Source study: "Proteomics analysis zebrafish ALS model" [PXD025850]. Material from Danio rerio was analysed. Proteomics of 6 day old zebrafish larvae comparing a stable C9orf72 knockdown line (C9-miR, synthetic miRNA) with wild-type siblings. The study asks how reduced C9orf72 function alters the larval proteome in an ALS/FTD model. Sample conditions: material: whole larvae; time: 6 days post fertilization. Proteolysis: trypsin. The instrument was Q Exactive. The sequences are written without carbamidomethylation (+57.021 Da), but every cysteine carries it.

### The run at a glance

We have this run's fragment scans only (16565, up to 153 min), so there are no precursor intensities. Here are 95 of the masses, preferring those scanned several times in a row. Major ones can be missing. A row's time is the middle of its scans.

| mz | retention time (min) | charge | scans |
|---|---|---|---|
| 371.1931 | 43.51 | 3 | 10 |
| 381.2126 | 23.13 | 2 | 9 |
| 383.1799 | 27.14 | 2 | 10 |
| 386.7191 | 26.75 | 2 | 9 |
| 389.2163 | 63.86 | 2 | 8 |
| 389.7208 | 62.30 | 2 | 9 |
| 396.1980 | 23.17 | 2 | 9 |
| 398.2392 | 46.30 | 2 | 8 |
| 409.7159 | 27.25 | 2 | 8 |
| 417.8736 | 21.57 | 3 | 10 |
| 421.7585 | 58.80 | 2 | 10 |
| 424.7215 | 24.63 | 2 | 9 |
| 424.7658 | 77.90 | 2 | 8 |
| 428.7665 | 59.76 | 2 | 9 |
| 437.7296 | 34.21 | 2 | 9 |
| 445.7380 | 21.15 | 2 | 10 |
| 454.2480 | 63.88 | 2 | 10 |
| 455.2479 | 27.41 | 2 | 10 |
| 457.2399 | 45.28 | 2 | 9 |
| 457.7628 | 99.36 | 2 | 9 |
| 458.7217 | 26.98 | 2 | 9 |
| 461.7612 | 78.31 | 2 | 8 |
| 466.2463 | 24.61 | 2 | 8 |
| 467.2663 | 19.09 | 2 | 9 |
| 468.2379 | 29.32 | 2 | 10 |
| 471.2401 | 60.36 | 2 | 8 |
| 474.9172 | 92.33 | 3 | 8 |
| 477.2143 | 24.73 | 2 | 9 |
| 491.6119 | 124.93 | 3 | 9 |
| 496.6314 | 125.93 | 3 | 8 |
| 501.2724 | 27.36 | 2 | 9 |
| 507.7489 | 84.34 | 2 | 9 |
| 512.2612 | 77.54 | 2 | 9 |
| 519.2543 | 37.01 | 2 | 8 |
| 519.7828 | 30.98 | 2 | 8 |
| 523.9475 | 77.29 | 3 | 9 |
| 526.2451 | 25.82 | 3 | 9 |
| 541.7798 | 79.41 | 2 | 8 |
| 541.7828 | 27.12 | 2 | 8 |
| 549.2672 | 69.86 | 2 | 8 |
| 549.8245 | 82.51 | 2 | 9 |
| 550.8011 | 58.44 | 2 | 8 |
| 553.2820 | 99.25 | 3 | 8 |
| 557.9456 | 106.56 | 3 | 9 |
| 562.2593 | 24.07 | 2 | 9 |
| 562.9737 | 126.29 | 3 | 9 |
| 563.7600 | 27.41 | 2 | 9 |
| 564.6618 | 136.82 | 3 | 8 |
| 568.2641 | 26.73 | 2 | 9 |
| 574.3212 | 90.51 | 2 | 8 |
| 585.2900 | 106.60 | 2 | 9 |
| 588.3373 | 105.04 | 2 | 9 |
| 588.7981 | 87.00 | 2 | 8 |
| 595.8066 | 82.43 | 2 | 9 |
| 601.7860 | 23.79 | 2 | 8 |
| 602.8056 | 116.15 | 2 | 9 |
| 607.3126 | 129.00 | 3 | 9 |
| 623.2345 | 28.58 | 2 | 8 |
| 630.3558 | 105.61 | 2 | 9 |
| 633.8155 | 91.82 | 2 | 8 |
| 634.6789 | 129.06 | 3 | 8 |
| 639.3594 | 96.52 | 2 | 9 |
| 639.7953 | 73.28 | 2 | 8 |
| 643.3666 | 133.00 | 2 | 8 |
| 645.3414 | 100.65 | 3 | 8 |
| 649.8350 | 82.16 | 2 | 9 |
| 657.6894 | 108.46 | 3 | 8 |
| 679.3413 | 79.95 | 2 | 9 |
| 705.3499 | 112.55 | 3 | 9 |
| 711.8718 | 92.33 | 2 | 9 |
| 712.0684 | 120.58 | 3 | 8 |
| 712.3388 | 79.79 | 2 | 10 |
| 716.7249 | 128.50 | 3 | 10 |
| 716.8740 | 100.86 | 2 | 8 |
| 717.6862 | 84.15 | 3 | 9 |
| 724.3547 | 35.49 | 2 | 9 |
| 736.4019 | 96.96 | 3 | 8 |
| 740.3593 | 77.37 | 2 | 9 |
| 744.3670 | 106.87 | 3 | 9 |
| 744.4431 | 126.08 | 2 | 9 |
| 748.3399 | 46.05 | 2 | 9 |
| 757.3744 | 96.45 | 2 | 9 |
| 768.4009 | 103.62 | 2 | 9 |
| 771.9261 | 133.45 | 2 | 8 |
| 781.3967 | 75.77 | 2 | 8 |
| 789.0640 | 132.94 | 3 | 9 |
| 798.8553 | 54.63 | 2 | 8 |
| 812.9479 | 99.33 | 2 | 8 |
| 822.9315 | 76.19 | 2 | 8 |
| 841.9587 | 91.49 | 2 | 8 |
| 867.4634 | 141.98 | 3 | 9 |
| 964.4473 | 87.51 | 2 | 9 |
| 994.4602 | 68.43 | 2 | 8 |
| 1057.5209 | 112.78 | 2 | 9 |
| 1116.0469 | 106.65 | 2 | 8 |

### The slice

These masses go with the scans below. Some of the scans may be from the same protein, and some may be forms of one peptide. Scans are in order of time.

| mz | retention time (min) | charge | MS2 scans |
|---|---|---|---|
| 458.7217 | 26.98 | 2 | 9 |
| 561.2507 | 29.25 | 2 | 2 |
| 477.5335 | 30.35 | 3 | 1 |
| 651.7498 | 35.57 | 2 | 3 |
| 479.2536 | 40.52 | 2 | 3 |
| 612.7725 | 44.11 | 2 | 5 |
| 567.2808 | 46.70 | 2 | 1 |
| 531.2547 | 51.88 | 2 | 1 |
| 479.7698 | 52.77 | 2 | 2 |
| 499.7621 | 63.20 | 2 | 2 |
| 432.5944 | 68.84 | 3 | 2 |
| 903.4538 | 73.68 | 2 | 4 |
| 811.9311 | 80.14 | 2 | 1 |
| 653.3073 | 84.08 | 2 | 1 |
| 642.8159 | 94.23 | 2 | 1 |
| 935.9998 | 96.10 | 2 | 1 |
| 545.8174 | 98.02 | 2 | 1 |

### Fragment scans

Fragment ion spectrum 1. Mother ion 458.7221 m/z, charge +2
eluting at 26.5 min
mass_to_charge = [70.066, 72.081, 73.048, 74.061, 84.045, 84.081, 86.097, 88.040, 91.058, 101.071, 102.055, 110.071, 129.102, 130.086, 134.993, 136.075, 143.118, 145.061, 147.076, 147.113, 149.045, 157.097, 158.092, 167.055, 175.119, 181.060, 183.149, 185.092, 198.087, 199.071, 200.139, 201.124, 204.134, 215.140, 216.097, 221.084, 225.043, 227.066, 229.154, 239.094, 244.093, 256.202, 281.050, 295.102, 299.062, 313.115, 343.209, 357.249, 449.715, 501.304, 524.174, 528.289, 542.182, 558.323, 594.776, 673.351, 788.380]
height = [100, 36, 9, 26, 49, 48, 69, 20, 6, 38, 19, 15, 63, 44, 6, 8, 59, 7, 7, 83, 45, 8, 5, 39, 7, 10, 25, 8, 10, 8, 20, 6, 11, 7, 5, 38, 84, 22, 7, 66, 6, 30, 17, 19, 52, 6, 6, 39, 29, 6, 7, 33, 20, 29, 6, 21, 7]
Sequence: QDDGGSPIK
Assignment confidence: 0.99
Explained peaks: y1 +K (147.11) | y3 +PI (357.25) | y5 +GS (501.30) | y6 +G (558.32) | y7 +D (673.35) | y8 +D (788.38) | b2 +QD (244.09) | y1-H2O (129.10) | y1-NH3 (130.09) | b2-NH3 (227.07) | b6-H2O (542.18) | a1 (101.07) | a2 (216.10) | precursor-H2O(2+) (449.72) | imm P (70.07) | imm Q-NH3 (84.05) | imm K-NH3 (84.08) | imm L/I (86.10) | imm D (88.04)

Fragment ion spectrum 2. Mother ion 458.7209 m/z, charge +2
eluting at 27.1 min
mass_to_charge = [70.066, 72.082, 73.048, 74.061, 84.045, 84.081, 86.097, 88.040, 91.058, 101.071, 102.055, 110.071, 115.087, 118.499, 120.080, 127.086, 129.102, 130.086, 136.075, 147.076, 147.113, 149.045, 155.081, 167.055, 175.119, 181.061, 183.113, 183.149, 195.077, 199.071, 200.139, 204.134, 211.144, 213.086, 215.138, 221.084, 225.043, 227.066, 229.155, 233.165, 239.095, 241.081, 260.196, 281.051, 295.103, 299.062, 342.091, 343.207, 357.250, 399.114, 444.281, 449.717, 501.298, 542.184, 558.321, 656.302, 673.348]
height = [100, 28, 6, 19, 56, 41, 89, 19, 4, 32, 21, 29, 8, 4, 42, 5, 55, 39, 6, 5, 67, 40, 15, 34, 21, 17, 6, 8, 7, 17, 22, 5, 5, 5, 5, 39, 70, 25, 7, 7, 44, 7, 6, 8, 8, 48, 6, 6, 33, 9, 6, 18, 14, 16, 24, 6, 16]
The same precursor as scan 1. Recurring here: scan 1's y1, y3, y5, y6 and y7.
Sequence: QDDGGSPIK
Assignment confidence: 0.99
Explained peaks: y1 +K (147.11) | y2 +I (260.20) | y3 +P (357.25) | y4 +S (444.28) | y5 +G (501.30) | y6 +G (558.32) | y7 +D (673.35) | y1-H2O (129.10) | y1-NH3 (130.09) | b2-NH3 (227.07) | b3-NH3 (342.09) | b4-NH3 (399.11) | b6-H2O (542.18) | a1 (101.07) | precursor-H2O(2+) (449.72) | imm P (70.07) | imm Q-NH3 (84.05) | imm K-NH3 (84.08) | imm L/I (86.10) | imm D (88.04)

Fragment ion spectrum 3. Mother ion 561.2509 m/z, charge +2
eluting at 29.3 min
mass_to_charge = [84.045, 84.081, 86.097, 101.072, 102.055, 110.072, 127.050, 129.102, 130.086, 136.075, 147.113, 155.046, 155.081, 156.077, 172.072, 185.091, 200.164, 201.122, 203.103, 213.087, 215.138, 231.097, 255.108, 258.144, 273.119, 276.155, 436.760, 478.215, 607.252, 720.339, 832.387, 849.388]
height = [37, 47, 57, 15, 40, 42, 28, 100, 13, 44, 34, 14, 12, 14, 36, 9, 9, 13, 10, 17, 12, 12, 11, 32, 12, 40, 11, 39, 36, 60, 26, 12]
Sequence: GNTELESDEK
Assignment confidence: 0.99
Explained peaks: y1 +K (147.11) | y2 +E (276.16) | y4 +SD (478.22) | y5 +E (607.25) | y6 +L (720.34) | y7 +E (849.39) | b2 +GN (172.07) | b3 +T (273.12) | y1-H2O (129.10) | y1-NH3 (130.09) | y2-H2O (258.14) | b2-NH3 (155.05) | b3-H2O (255.11) | internal-TE-CO (203.10) | internal-TE-H2O (213.09) | internal-TE (231.10) | imm E-H2O (84.05) | imm K-NH3 (84.08) | imm L/I (86.10) | imm E (102.06)

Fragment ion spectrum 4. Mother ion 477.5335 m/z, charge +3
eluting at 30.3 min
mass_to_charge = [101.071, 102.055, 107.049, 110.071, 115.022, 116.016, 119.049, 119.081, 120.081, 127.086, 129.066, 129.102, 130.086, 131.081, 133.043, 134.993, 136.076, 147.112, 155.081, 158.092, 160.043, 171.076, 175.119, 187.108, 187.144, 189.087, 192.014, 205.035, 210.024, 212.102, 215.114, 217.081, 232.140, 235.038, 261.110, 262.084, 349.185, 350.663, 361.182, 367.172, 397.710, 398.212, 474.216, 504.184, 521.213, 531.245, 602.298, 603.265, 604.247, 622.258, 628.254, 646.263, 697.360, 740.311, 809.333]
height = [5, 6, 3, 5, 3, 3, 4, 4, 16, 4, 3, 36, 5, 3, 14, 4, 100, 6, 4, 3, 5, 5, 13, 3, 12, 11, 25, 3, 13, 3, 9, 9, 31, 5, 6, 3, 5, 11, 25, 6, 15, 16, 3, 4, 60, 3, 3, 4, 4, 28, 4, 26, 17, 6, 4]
Sequence: KTDEGDYTCEGR
Assignment confidence: 0.99
Explained peaks: y1 +R (175.12) | y2 +G (232.14) | y3 +E (361.18) | y4 +C (521.21) | y4(2+) (261.11) | y5 +T (622.26) | b4 (474.22) | b5 +G (531.25) | b6 +D (646.26) | b7 +Y (809.33) | y1-NH3 (158.09) | y2-NH3 (215.11) | y4-NH3 (504.18) | y5-H2O (604.25) | b6-H2O (628.25) | internal-TD-CO (189.09) | internal-TD (217.08) | internal-TC (262.08) | imm E (102.06) | imm C(cam) (133.04) | imm Y (136.08)

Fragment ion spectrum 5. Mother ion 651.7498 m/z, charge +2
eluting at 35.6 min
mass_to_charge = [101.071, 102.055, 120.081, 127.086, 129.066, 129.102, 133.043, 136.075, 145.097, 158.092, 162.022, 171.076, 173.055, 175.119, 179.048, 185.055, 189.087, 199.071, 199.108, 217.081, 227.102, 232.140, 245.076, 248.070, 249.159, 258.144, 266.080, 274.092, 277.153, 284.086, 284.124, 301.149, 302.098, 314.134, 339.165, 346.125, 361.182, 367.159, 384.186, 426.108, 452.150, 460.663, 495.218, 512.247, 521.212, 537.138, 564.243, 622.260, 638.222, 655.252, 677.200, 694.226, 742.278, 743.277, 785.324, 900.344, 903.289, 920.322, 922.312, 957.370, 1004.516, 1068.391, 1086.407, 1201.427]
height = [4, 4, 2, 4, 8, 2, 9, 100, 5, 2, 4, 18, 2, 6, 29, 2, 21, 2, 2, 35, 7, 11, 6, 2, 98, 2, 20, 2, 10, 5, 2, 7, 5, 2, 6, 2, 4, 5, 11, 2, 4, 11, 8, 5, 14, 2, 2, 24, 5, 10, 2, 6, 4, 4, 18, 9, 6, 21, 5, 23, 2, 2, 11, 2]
Relative to scan 4, the neutral mass is about 128.09 Da lighter. The peaks in common include scan 4's y1, y2, y3, y4 and y5. Moved by the same mass: that scan's b4 to 346.13 (b3 here).
Sequence: TDEGDYTCEGR
Assignment confidence: 0.99
Explained peaks: y1 +R (175.12) | y2 +G (232.14) | y3 +E (361.18) | y4 +C (521.21) | y5 +T (622.26) | y6 +Y (785.32) | y7 +D (900.34) | y8 +G (957.37) | y9 +E (1086.41) | b2 +TD (217.08) | b3 +E (346.13) | y1-NH3 (158.09) | b2-H2O (199.07) | a2 (189.09) | internal-GD (173.06) | internal-DE (245.08) | internal-DEG-H2O (284.09) | internal-DEG (302.10) | imm E (102.06) | imm C(cam) (133.04) | imm Y (136.08)

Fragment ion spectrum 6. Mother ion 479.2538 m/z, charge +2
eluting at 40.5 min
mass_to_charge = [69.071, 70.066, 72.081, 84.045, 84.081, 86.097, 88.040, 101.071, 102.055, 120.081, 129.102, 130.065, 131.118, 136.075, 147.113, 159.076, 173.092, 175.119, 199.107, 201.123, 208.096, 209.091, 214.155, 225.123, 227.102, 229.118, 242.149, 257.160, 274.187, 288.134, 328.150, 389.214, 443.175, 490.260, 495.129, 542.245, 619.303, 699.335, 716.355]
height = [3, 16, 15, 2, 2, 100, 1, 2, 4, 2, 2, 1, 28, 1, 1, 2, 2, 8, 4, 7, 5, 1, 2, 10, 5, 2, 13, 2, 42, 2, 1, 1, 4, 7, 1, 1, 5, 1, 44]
Sequence: IQPETDVR
Assignment confidence: 0.99
Explained peaks: y1 +R (175.12) | y2 +V (274.19) | y3 +D (389.21) | y4 +T (490.26) | y5 +E (619.30) | y6 +P (716.36) | b2 +IQ (242.15) | y2-NH3 (257.16) | y6-NH3 (699.34) | b2-NH3 (225.12) | a2 (214.16) | internal-PE-CO (199.11) | internal-PE-H2O (209.09) | internal-PE (227.10) | internal-PET (328.15) | internal-PETD (443.18) | internal-PETDV (542.25) | imm P (70.07) | imm V (72.08) | imm E-H2O (84.05) | imm L/I (86.10) | imm D (88.04) | imm Q (101.07) | imm E (102.06)

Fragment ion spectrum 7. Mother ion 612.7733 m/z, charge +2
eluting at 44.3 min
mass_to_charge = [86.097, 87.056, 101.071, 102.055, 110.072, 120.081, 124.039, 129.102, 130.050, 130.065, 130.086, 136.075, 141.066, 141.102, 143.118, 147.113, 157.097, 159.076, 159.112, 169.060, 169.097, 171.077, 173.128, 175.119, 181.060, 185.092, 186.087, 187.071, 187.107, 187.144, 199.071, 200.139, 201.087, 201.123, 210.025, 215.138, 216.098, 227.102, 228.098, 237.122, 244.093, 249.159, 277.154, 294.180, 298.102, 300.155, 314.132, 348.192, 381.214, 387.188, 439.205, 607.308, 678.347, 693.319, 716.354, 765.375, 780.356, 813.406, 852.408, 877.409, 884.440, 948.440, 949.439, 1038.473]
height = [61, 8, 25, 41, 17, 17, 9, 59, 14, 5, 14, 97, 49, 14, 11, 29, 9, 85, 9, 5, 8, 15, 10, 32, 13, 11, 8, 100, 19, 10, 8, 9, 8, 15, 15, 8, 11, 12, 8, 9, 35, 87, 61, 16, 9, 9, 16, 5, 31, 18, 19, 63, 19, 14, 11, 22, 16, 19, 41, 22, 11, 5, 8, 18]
Sequence: GEGESSAPESFK
Assignment confidence: 0.99
Explained peaks: y1 +K (147.11) | y2 +F (294.18) | y3 +S (381.21) | y5 +PE (607.31) | y6 +A (678.35) | y7 +S (765.38) | y8 +S (852.41) | y10 +GE (1038.47) | b2 +GE (187.07) | b3 +G (244.09) | y1-H2O (129.10) | y1-NH3 (130.09) | y2-NH3 (277.15) | b2-H2O (169.06) | a2 (159.08) | a3 (216.10) | internal-PES (314.13) | imm E (102.06) | imm F (120.08)
Probably co-isolated: YLAPSGPSGTM[Oxidation]K/2 at m/z 612.80, with b3 (348.19) | y7 (693.32) | y8 (780.36) | y9 (877.41) | y10 (948.44)

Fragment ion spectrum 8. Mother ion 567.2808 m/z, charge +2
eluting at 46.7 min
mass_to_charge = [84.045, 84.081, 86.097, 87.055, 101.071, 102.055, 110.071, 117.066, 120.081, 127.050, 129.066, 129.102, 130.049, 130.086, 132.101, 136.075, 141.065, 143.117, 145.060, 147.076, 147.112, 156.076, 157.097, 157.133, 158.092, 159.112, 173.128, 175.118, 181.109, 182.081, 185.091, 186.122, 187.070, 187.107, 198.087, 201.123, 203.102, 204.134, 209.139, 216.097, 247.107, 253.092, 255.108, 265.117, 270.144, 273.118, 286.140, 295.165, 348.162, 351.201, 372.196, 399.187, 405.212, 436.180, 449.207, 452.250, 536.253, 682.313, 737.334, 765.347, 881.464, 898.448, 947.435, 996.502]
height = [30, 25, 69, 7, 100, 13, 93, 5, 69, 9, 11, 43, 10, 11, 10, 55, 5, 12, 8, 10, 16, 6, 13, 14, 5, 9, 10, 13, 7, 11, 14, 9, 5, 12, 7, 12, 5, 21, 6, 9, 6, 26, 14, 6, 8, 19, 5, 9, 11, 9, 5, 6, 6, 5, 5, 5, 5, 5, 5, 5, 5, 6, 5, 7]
Sequence: HDLTSQTFGK
Assignment confidence: 0.99
Explained peaks: y1 +K (147.11) | y2 +G (204.13) | y3 +F (351.20) | y4 +T (452.25) | y8 (881.46) | y9 +D (996.50) | b2 +HD (253.09) | b6 (682.31) | y1-H2O (129.10) | y1-NH3 (130.09) | y2-H2O (186.12) | y2-NH3 (187.11) | b3-H2O (348.16) | b7-H2O (765.35) | imm Q-NH3 (84.05) | imm K-NH3 (84.08) | imm L/I (86.10) | imm Q (101.07) | imm H (110.07) | imm F (120.08)

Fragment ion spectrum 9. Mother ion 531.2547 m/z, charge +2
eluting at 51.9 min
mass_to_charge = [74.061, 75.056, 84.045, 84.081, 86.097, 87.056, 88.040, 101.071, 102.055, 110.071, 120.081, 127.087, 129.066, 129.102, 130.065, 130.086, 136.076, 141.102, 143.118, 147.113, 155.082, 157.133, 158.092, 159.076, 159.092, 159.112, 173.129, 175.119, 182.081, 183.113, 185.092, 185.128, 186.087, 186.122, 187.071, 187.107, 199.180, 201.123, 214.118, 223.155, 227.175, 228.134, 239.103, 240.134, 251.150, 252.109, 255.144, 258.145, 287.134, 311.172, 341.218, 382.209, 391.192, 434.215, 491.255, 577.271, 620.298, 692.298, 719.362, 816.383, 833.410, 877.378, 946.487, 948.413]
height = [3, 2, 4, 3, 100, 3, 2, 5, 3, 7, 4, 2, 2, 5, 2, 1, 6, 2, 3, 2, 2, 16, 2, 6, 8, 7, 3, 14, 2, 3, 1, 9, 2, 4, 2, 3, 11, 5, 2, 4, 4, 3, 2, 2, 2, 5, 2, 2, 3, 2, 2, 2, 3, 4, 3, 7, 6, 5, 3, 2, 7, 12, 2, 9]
Sequence: IAGQDWTDR
Assignment confidence: 0.99
Explained peaks: y1 +R (175.12) | y3 +TD (391.19) | y4 +W (577.27) | y5 +D (692.30) | y7 +GQ (877.38) | y8 +A (948.41) | b2 +IA (185.13) | y1-NH3 (158.09) | a2 (157.13) | internal-AG (129.07) | internal-GQ (186.09) | imm T (74.06) | imm Q-NH3 (84.05) | imm L/I (86.10) | imm D (88.04) | imm Q (101.07) | imm W (159.09)
Probably co-isolated: ILNVETNTR/2 at m/z 530.29, with b2 (227.18) | b3 (341.22) | y4 (491.26) | y5 (620.30) | y6 (719.36) | y7 (833.41) | y8 (946.49)

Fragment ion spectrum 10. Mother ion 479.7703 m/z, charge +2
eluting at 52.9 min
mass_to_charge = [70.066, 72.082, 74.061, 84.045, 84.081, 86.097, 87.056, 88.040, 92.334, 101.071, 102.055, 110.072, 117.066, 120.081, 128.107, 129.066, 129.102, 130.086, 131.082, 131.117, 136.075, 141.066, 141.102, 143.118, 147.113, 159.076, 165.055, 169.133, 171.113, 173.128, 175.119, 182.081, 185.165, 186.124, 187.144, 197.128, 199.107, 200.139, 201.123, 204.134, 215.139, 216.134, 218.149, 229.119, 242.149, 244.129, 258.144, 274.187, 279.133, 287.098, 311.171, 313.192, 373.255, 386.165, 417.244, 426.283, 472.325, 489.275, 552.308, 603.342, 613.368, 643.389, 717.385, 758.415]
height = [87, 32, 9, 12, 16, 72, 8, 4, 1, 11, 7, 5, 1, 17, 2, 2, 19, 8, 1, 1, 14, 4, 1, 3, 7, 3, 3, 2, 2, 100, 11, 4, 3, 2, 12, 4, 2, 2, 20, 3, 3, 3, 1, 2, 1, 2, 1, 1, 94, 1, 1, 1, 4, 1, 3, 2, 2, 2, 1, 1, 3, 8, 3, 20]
Sequence: SLDGNVVVR
Assignment confidence: 0.99
Explained peaks: y1 +R (175.12) | y2 +V (274.19) | y3 +V (373.26) | y4 +V (472.33) | y6 +GN (643.39) | y7 +D (758.42) | b2 +SL (201.12) | a2 (173.13) | internal-DGN (287.10) | internal-DGNV (386.17) | imm V (72.08) | imm L/I (86.10) | imm N (87.06) | imm D (88.04)

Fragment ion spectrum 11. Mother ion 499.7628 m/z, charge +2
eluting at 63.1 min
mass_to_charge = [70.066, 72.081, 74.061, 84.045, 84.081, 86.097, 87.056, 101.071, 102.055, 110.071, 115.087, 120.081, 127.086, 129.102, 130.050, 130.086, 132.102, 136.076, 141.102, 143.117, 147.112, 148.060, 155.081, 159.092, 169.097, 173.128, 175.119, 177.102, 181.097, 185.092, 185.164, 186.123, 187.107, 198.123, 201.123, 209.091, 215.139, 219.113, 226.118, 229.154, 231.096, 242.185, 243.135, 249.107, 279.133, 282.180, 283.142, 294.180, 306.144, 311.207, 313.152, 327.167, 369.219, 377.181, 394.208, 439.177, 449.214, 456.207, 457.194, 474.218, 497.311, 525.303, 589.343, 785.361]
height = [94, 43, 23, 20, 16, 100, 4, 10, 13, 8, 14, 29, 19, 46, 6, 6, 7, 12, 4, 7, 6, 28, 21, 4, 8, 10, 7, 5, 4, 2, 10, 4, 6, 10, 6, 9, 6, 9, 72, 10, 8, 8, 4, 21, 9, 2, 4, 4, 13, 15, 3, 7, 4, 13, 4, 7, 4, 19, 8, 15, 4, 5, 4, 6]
Sequence: GPAISVPQTE
Assignment confidence: 0.99
Explained peaks: y1 +E (148.06) | y2 +T (249.11) | y4 +PQ (474.22) | b2 +GP (155.08) | b3 +A (226.12) | b6 +ISV (525.30) | y1-H2O (130.05) | y2-H2O (231.10) | y4-H2O (456.21) | y4-NH3 (457.19) | a2 (127.09) | a3 (198.12) | a6 (497.31) | internal-PA-CO (141.10) | internal-PA (169.10) | internal-IS-CO (173.13) | internal-SV (187.11) | internal-IS (201.12) | internal-PAI (282.18) | internal-PQT (327.17) | imm P (70.07) | imm V (72.08) | imm T (74.06) | imm E-H2O (84.05) | imm L/I (86.10) | imm Q (101.07) | imm E (102.06)

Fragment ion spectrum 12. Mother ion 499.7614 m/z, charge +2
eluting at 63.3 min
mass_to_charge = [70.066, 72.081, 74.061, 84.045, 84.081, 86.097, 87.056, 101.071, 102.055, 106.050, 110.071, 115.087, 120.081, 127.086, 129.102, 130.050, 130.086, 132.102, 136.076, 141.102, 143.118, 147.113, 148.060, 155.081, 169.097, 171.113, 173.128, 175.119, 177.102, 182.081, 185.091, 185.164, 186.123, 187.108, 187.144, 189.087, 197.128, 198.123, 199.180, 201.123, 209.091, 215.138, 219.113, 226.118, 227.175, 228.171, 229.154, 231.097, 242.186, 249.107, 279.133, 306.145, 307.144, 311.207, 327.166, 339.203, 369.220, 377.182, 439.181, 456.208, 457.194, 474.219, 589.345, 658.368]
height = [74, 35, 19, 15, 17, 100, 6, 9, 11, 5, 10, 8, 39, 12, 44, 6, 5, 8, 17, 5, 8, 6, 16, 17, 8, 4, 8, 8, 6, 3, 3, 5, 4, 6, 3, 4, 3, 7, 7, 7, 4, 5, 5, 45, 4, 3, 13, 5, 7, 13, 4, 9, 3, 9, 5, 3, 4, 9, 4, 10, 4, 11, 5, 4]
Same precursor as scan 11 and at about the same time. Shared peaks include scan 11's b2, b3, y1, y2 and y4.
Sequence: GPAISVPQTE
Assignment confidence: 0.99
Explained peaks: y1 +E (148.06) | y2 +T (249.11) | y4 +PQ (474.22) | b2 +GP (155.08) | b3 +A (226.12) | b4 +I (339.20) | y1-H2O (130.05) | y2-H2O (231.10) | y4-H2O (456.21) | y4-NH3 (457.19) | a2 (127.09) | a3 (198.12) | a4 (311.21) | internal-PA-CO (141.10) | internal-PA (169.10) | internal-IS-CO (173.13) | internal-SV (187.11) | internal-VP (197.13) | internal-IS (201.12) | internal-PQT (327.17) | imm P (70.07) | imm V (72.08) | imm T (74.06) | imm E-H2O (84.05) | imm L/I (86.10) | imm Q (101.07) | imm E (102.06)

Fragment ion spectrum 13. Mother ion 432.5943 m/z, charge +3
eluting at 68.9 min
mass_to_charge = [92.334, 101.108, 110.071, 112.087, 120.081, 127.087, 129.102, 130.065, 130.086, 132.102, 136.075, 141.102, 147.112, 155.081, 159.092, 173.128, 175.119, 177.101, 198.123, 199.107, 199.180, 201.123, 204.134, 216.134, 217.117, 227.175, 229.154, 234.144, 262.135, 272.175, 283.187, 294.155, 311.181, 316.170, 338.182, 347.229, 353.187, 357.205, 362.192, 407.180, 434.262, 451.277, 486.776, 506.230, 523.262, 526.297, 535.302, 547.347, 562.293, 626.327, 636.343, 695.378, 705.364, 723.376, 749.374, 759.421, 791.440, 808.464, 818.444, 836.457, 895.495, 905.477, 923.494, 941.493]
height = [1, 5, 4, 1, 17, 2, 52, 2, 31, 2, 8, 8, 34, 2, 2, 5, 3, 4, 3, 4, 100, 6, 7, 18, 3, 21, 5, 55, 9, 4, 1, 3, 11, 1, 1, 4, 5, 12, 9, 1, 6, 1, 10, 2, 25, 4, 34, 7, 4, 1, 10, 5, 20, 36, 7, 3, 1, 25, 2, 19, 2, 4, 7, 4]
Sequence: LLPGRPDISISK
Assignment confidence: 0.99
Explained peaks: y1 +K (147.11) | y2 +S (234.14) | y3 +I (347.23) | y4 +S (434.26) | y5 +I (547.35) | y7 +PD (759.42) | y9(2+) +GR (486.78) | y10(2+) +P (535.30) | y10(3+) (357.21) | b2 +LL (227.18) | y1-H2O (129.10) | y1-NH3 (130.09) | y2-H2O (216.13) | y2-NH3 (217.12) | y10-H2O(2+) (526.30) | a2 (199.18) | internal-PG-CO (127.09) | internal-PG (155.08) | internal-IS-CO (173.13) | internal-IS (201.12) | internal-PGR (311.18) | internal-PGRPD (523.26) | internal-PGRPDI (636.34) | imm K (101.11) | imm R-NH3 (112.09)

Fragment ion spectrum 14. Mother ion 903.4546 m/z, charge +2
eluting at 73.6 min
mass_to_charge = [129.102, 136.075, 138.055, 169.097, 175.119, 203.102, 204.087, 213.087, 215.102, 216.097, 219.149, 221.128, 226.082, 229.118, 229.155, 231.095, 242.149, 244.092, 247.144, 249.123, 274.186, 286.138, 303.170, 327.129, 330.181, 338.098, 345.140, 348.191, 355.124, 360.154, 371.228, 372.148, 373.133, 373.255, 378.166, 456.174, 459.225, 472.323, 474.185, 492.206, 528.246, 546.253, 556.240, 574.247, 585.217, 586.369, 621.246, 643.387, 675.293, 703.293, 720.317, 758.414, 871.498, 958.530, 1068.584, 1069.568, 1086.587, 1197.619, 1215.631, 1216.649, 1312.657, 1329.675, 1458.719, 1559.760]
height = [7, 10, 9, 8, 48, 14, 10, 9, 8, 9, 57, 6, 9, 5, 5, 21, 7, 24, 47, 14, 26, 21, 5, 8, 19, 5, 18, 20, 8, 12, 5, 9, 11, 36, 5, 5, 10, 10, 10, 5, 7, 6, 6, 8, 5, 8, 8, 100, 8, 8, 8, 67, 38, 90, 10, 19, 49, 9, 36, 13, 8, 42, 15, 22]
Against scan 10, this peptide measures about 847.37 Da heavier. Shared peaks include scan 10's y1, y2, y3, y4, y6 and y7.
Sequence: VFTENEQSLDGNVVVR
Assignment confidence: 0.99
Explained peaks: y1 +R (175.12) | y2 +V (274.19) | y3 +V (373.26) | y4 +V (472.32) | y5 +N (586.37) | y6 +G (643.39) | y7 +D (758.41) | y8 +L (871.50) | y9 +S (958.53) | y10 +Q (1086.59) | y11 +E (1215.63) | y12 +N (1329.68) | y13 +E (1458.72) | y14 +T (1559.76) | b2 +VF (247.14) | b3 +T (348.19) | b6 +ENE (720.32) | y10-H2O (1068.58) | y10-NH3 (1069.57) | y11-H2O (1197.62) | y12-NH3 (1312.66) | b3-H2O (330.18) | b4-H2O (459.23) | b5-NH3 (574.25) | b6-NH3 (703.29) | a2 (219.15) | internal-TE-CO (203.10) | internal-TE-H2O (213.09) | internal-QS (216.10) | internal-FT-CO (221.13) | internal-EN-H2O (226.08) | internal-LD (229.12) | internal-TE (231.10) | internal-EN (244.09) | internal-FT (249.12) | internal-LDG (286.14) | internal-TEN-H2O (327.13) | internal-TEN (345.14) | internal-ENE-H2O (355.12) | internal-FTE-H2O (360.15) | internal-NEQ (372.15) | internal-ENE (373.13) | internal-FTE (378.17) | internal-TENE (474.19) | internal-FTEN (492.21)

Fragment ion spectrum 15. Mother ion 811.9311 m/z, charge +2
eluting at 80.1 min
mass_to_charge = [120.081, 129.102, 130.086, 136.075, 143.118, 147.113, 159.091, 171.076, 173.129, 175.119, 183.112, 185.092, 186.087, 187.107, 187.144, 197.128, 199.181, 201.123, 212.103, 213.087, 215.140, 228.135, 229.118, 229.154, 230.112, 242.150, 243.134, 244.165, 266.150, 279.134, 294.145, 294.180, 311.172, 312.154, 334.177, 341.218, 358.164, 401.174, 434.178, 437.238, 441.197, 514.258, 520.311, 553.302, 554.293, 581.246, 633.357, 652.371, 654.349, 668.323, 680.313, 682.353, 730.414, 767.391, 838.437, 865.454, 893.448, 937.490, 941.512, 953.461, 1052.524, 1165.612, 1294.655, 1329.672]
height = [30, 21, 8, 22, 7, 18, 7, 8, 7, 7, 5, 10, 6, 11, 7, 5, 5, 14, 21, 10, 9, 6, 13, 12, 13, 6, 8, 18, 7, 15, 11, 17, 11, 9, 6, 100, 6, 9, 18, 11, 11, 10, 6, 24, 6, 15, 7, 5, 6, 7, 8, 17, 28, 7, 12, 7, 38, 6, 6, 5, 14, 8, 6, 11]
Sequence: RDELPAPNPPLEFK
Assignment confidence: 0.99
Explained peaks: y1 +K (147.11) | y2 +F (294.18) | y5 +PLE (633.36) | y6 +P (730.41) | y8 +PN (941.51) | b3 +RDE (401.17) | b4 +L (514.26) | b6 +PA (682.35) | b8 +PN (893.45) | b12 (1329.67) | y1-H2O (129.10) | y1-NH3 (130.09) | a8 (865.45) | internal-PAP (266.15) | internal-PPLE (437.24) | imm F (120.08)

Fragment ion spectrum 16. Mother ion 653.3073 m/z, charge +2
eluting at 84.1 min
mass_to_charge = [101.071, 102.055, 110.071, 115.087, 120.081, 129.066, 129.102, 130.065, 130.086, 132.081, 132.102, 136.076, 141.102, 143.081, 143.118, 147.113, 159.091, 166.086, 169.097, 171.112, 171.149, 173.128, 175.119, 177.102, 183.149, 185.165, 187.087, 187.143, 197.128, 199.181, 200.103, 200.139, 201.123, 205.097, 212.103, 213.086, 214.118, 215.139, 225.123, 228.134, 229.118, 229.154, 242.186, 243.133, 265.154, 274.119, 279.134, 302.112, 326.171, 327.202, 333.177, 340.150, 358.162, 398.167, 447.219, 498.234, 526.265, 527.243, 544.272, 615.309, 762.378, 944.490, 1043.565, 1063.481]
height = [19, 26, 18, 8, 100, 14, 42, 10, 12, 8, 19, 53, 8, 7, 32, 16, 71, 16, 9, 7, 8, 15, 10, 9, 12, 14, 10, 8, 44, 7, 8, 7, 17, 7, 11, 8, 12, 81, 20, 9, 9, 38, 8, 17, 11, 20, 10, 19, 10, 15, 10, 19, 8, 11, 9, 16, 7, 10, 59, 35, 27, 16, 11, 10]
Sequence: EIDWFAPNGEK
Assignment confidence: 0.99
Explained peaks: y1 +K (147.11) | y3 +GE (333.18) | y4 +N (447.22) | y5 +P (544.27) | y6 +A (615.31) | y7 +F (762.38) | y9 +DW (1063.48) | b2 +EI (243.13) | b3 +D (358.16) | y1-H2O (129.10) | y1-NH3 (130.09) | y5-H2O (526.27) | y5-NH3 (527.24) | b2-H2O (225.12) | b3-H2O (340.15) | a1 (102.06) | a2 (215.14) | internal-AP-CO (141.10) | internal-AP (169.10) | internal-ID-CO (201.12) | internal-PN (212.10) | internal-ID (229.12) | internal-DW-CO (274.12) | internal-DW (302.11) | internal-PNGE (398.17) | imm F (120.08) | imm W (159.09)

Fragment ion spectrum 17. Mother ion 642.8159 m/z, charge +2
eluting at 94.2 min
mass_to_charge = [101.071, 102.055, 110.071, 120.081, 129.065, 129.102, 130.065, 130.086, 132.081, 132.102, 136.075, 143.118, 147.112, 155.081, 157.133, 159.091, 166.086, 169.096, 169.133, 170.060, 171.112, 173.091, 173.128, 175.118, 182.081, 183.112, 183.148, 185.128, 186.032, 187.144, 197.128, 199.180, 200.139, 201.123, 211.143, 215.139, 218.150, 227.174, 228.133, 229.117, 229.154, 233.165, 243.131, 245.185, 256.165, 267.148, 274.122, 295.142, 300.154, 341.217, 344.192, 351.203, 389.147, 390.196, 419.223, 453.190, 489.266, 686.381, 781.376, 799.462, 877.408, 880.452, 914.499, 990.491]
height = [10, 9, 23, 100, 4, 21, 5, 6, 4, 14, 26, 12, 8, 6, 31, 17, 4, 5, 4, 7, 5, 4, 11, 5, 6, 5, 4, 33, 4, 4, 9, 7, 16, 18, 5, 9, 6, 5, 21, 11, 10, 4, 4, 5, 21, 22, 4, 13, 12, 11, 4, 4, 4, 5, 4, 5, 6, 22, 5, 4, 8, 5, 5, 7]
Sequence: FFLCEVVGDAK
Assignment confidence: 0.99
Explained peaks: y1 +K (147.11) | y2 +A (218.15) | y4 +GD (390.20) | y5 +V (489.27) | y8 +CEV (877.41) | y9 +L (990.49) | b2 +FF (295.14) | y1-H2O (129.10) | y1-NH3 (130.09) | y2-H2O (200.14) | y2-NH3 (201.12) | a2 (267.15) | internal-VVG (256.17) | internal-CEV (389.15) | imm E (102.06) | imm F (120.08)

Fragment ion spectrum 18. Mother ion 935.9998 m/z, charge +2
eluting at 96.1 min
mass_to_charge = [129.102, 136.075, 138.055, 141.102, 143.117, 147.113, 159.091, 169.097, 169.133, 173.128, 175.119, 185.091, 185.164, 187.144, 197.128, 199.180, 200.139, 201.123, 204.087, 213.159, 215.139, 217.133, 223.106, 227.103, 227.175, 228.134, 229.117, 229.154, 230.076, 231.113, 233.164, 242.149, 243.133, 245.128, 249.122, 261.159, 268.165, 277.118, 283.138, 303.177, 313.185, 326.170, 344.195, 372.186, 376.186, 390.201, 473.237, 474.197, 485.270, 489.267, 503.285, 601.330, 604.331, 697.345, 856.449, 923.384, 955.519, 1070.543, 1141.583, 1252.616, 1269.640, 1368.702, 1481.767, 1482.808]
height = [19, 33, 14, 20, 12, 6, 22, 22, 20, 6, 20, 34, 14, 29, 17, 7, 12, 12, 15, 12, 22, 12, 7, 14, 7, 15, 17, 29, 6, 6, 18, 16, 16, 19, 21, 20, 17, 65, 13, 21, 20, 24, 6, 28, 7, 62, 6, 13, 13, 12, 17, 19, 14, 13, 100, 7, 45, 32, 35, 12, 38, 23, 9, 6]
Sequence: EFILVQADVPSAPSIER
Assignment confidence: 0.99
Explained peaks: y1 +R (175.12) | y5 (601.33) | y8 +PSA (856.45) | y9 +V (955.52) | y10 +D (1070.54) | y11 +A (1141.58) | y12 +Q (1269.64) | y13 +V (1368.70) | b2 +EF (277.12) | b3 +I (390.20) | b4 +L (503.29) | y12-NH3 (1252.62) | b3-H2O (372.19) | b4-H2O (485.27) | a2 (249.12) | internal-AP-CO (141.10) | internal-AP (169.10) | internal-VP-CO (169.13) | internal-SI-CO (173.13) | internal-PS (185.09) | internal-LV-CO (185.16) | internal-VP (197.13) | internal-IL-CO (199.18) | internal-VQ-CO (200.14) | internal-SI (201.12) | internal-LV (213.16) | internal-IE-CO (215.14) | internal-IL (227.18) | internal-VQ (228.13) | internal-FI-CO (233.16) | internal-IE (243.13) | internal-FI (261.16)

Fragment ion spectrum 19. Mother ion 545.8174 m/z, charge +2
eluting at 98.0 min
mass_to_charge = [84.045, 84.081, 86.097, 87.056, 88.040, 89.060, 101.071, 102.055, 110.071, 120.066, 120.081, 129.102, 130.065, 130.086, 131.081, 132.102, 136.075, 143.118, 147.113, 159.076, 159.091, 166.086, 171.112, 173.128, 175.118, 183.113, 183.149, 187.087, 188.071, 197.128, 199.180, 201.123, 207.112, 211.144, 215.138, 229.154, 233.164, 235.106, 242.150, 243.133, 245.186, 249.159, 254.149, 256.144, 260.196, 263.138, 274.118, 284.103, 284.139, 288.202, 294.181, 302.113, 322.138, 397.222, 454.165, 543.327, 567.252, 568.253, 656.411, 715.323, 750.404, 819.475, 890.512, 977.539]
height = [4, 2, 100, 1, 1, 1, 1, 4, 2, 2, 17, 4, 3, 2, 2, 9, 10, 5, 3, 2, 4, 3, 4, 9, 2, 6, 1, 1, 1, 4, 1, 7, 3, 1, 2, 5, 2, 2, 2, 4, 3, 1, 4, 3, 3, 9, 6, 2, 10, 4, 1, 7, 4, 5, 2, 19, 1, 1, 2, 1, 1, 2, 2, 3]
Sequence: ISAYIPWIK
Assignment confidence: 0.99
Explained peaks: y1 +K (147.11) | y2 +I (260.20) | y4 +PW (543.33) | y5 +I (656.41) | y6 +Y (819.48) | y7 +A (890.51) | y8 +S (977.54) | b2 +IS (201.12) | y1-H2O (129.10) | y1-NH3 (130.09) | b2-H2O (183.11) | b3-H2O (254.15) | a2 (173.13) | internal-SA-CO (131.08) | internal-SA (159.08) | internal-IP-CO (183.15) | internal-AY-CO (207.11) | internal-IP (211.14) | internal-AY (235.11) | internal-PW-CO (256.14) | internal-PW (284.14) | internal-SAY (322.14) | internal-IPW (397.22) | imm K-NH3 (84.08) | imm L/I (86.10) | imm Y (136.08) | imm W (159.09)

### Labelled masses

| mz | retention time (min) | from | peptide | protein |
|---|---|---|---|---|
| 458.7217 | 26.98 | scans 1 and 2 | QDDGGSPIK | ncam1a |
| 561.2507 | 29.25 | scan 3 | GNTELESDEK | ncam1a |
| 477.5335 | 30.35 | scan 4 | KTDEGDYTCEGR | ncam1a |
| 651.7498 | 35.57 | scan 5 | TDEGDYTCEGR | ncam1a |
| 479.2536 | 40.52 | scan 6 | IQPETDVR | ncam1a |
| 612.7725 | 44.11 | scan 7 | GEGESSAPESFK | ncam1a |
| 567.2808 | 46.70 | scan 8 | HDLTSQTFGK | atp6ap1a |
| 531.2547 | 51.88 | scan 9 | IAGQDWTDR | ncam1a |
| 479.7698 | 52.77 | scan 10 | SLDGNVVVR | ncam1a |
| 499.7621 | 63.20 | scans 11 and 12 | GPAISVPQTE | atp6ap1a |
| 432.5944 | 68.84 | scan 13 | LLPGRPDISISK | ncam1a |
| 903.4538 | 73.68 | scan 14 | VFTENEQSLDGNVVVR | ncam1a |
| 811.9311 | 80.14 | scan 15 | RDELPAPNPPLEFK | atp6ap1a |
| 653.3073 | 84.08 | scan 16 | EIDWFAPNGEK | ncam1a |
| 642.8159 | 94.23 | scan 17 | FFLCEVVGDAK | ncam1a |
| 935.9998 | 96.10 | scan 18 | EFILVQADVPSAPSIER | ncam1a |
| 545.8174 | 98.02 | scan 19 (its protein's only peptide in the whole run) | ISAYIPWIK | swift (rests on one peptide) |

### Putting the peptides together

- Scans 1, 2, 3, 4, 5, 6, 7, 9, 10, 13, 14, 16, 17 and 18: 13 peptides of Neural cell adhesion molecule 1a isoform X3 (ncam1a, A0AB32TG64). These scans cover residues 38-71, 155-162, 178-189, 247-256, 341-356, 485-501, 533-541, 574-585 and 620-628 of its 983 residues.
- Scans 8, 11, 12 and 15: 3 peptides of ATPase H+ transporting accessory protein 1a precursor (atp6ap1a, F1R9A7). These scans cover residues 235-248, 275-284 and 457-466 of its 466 residues.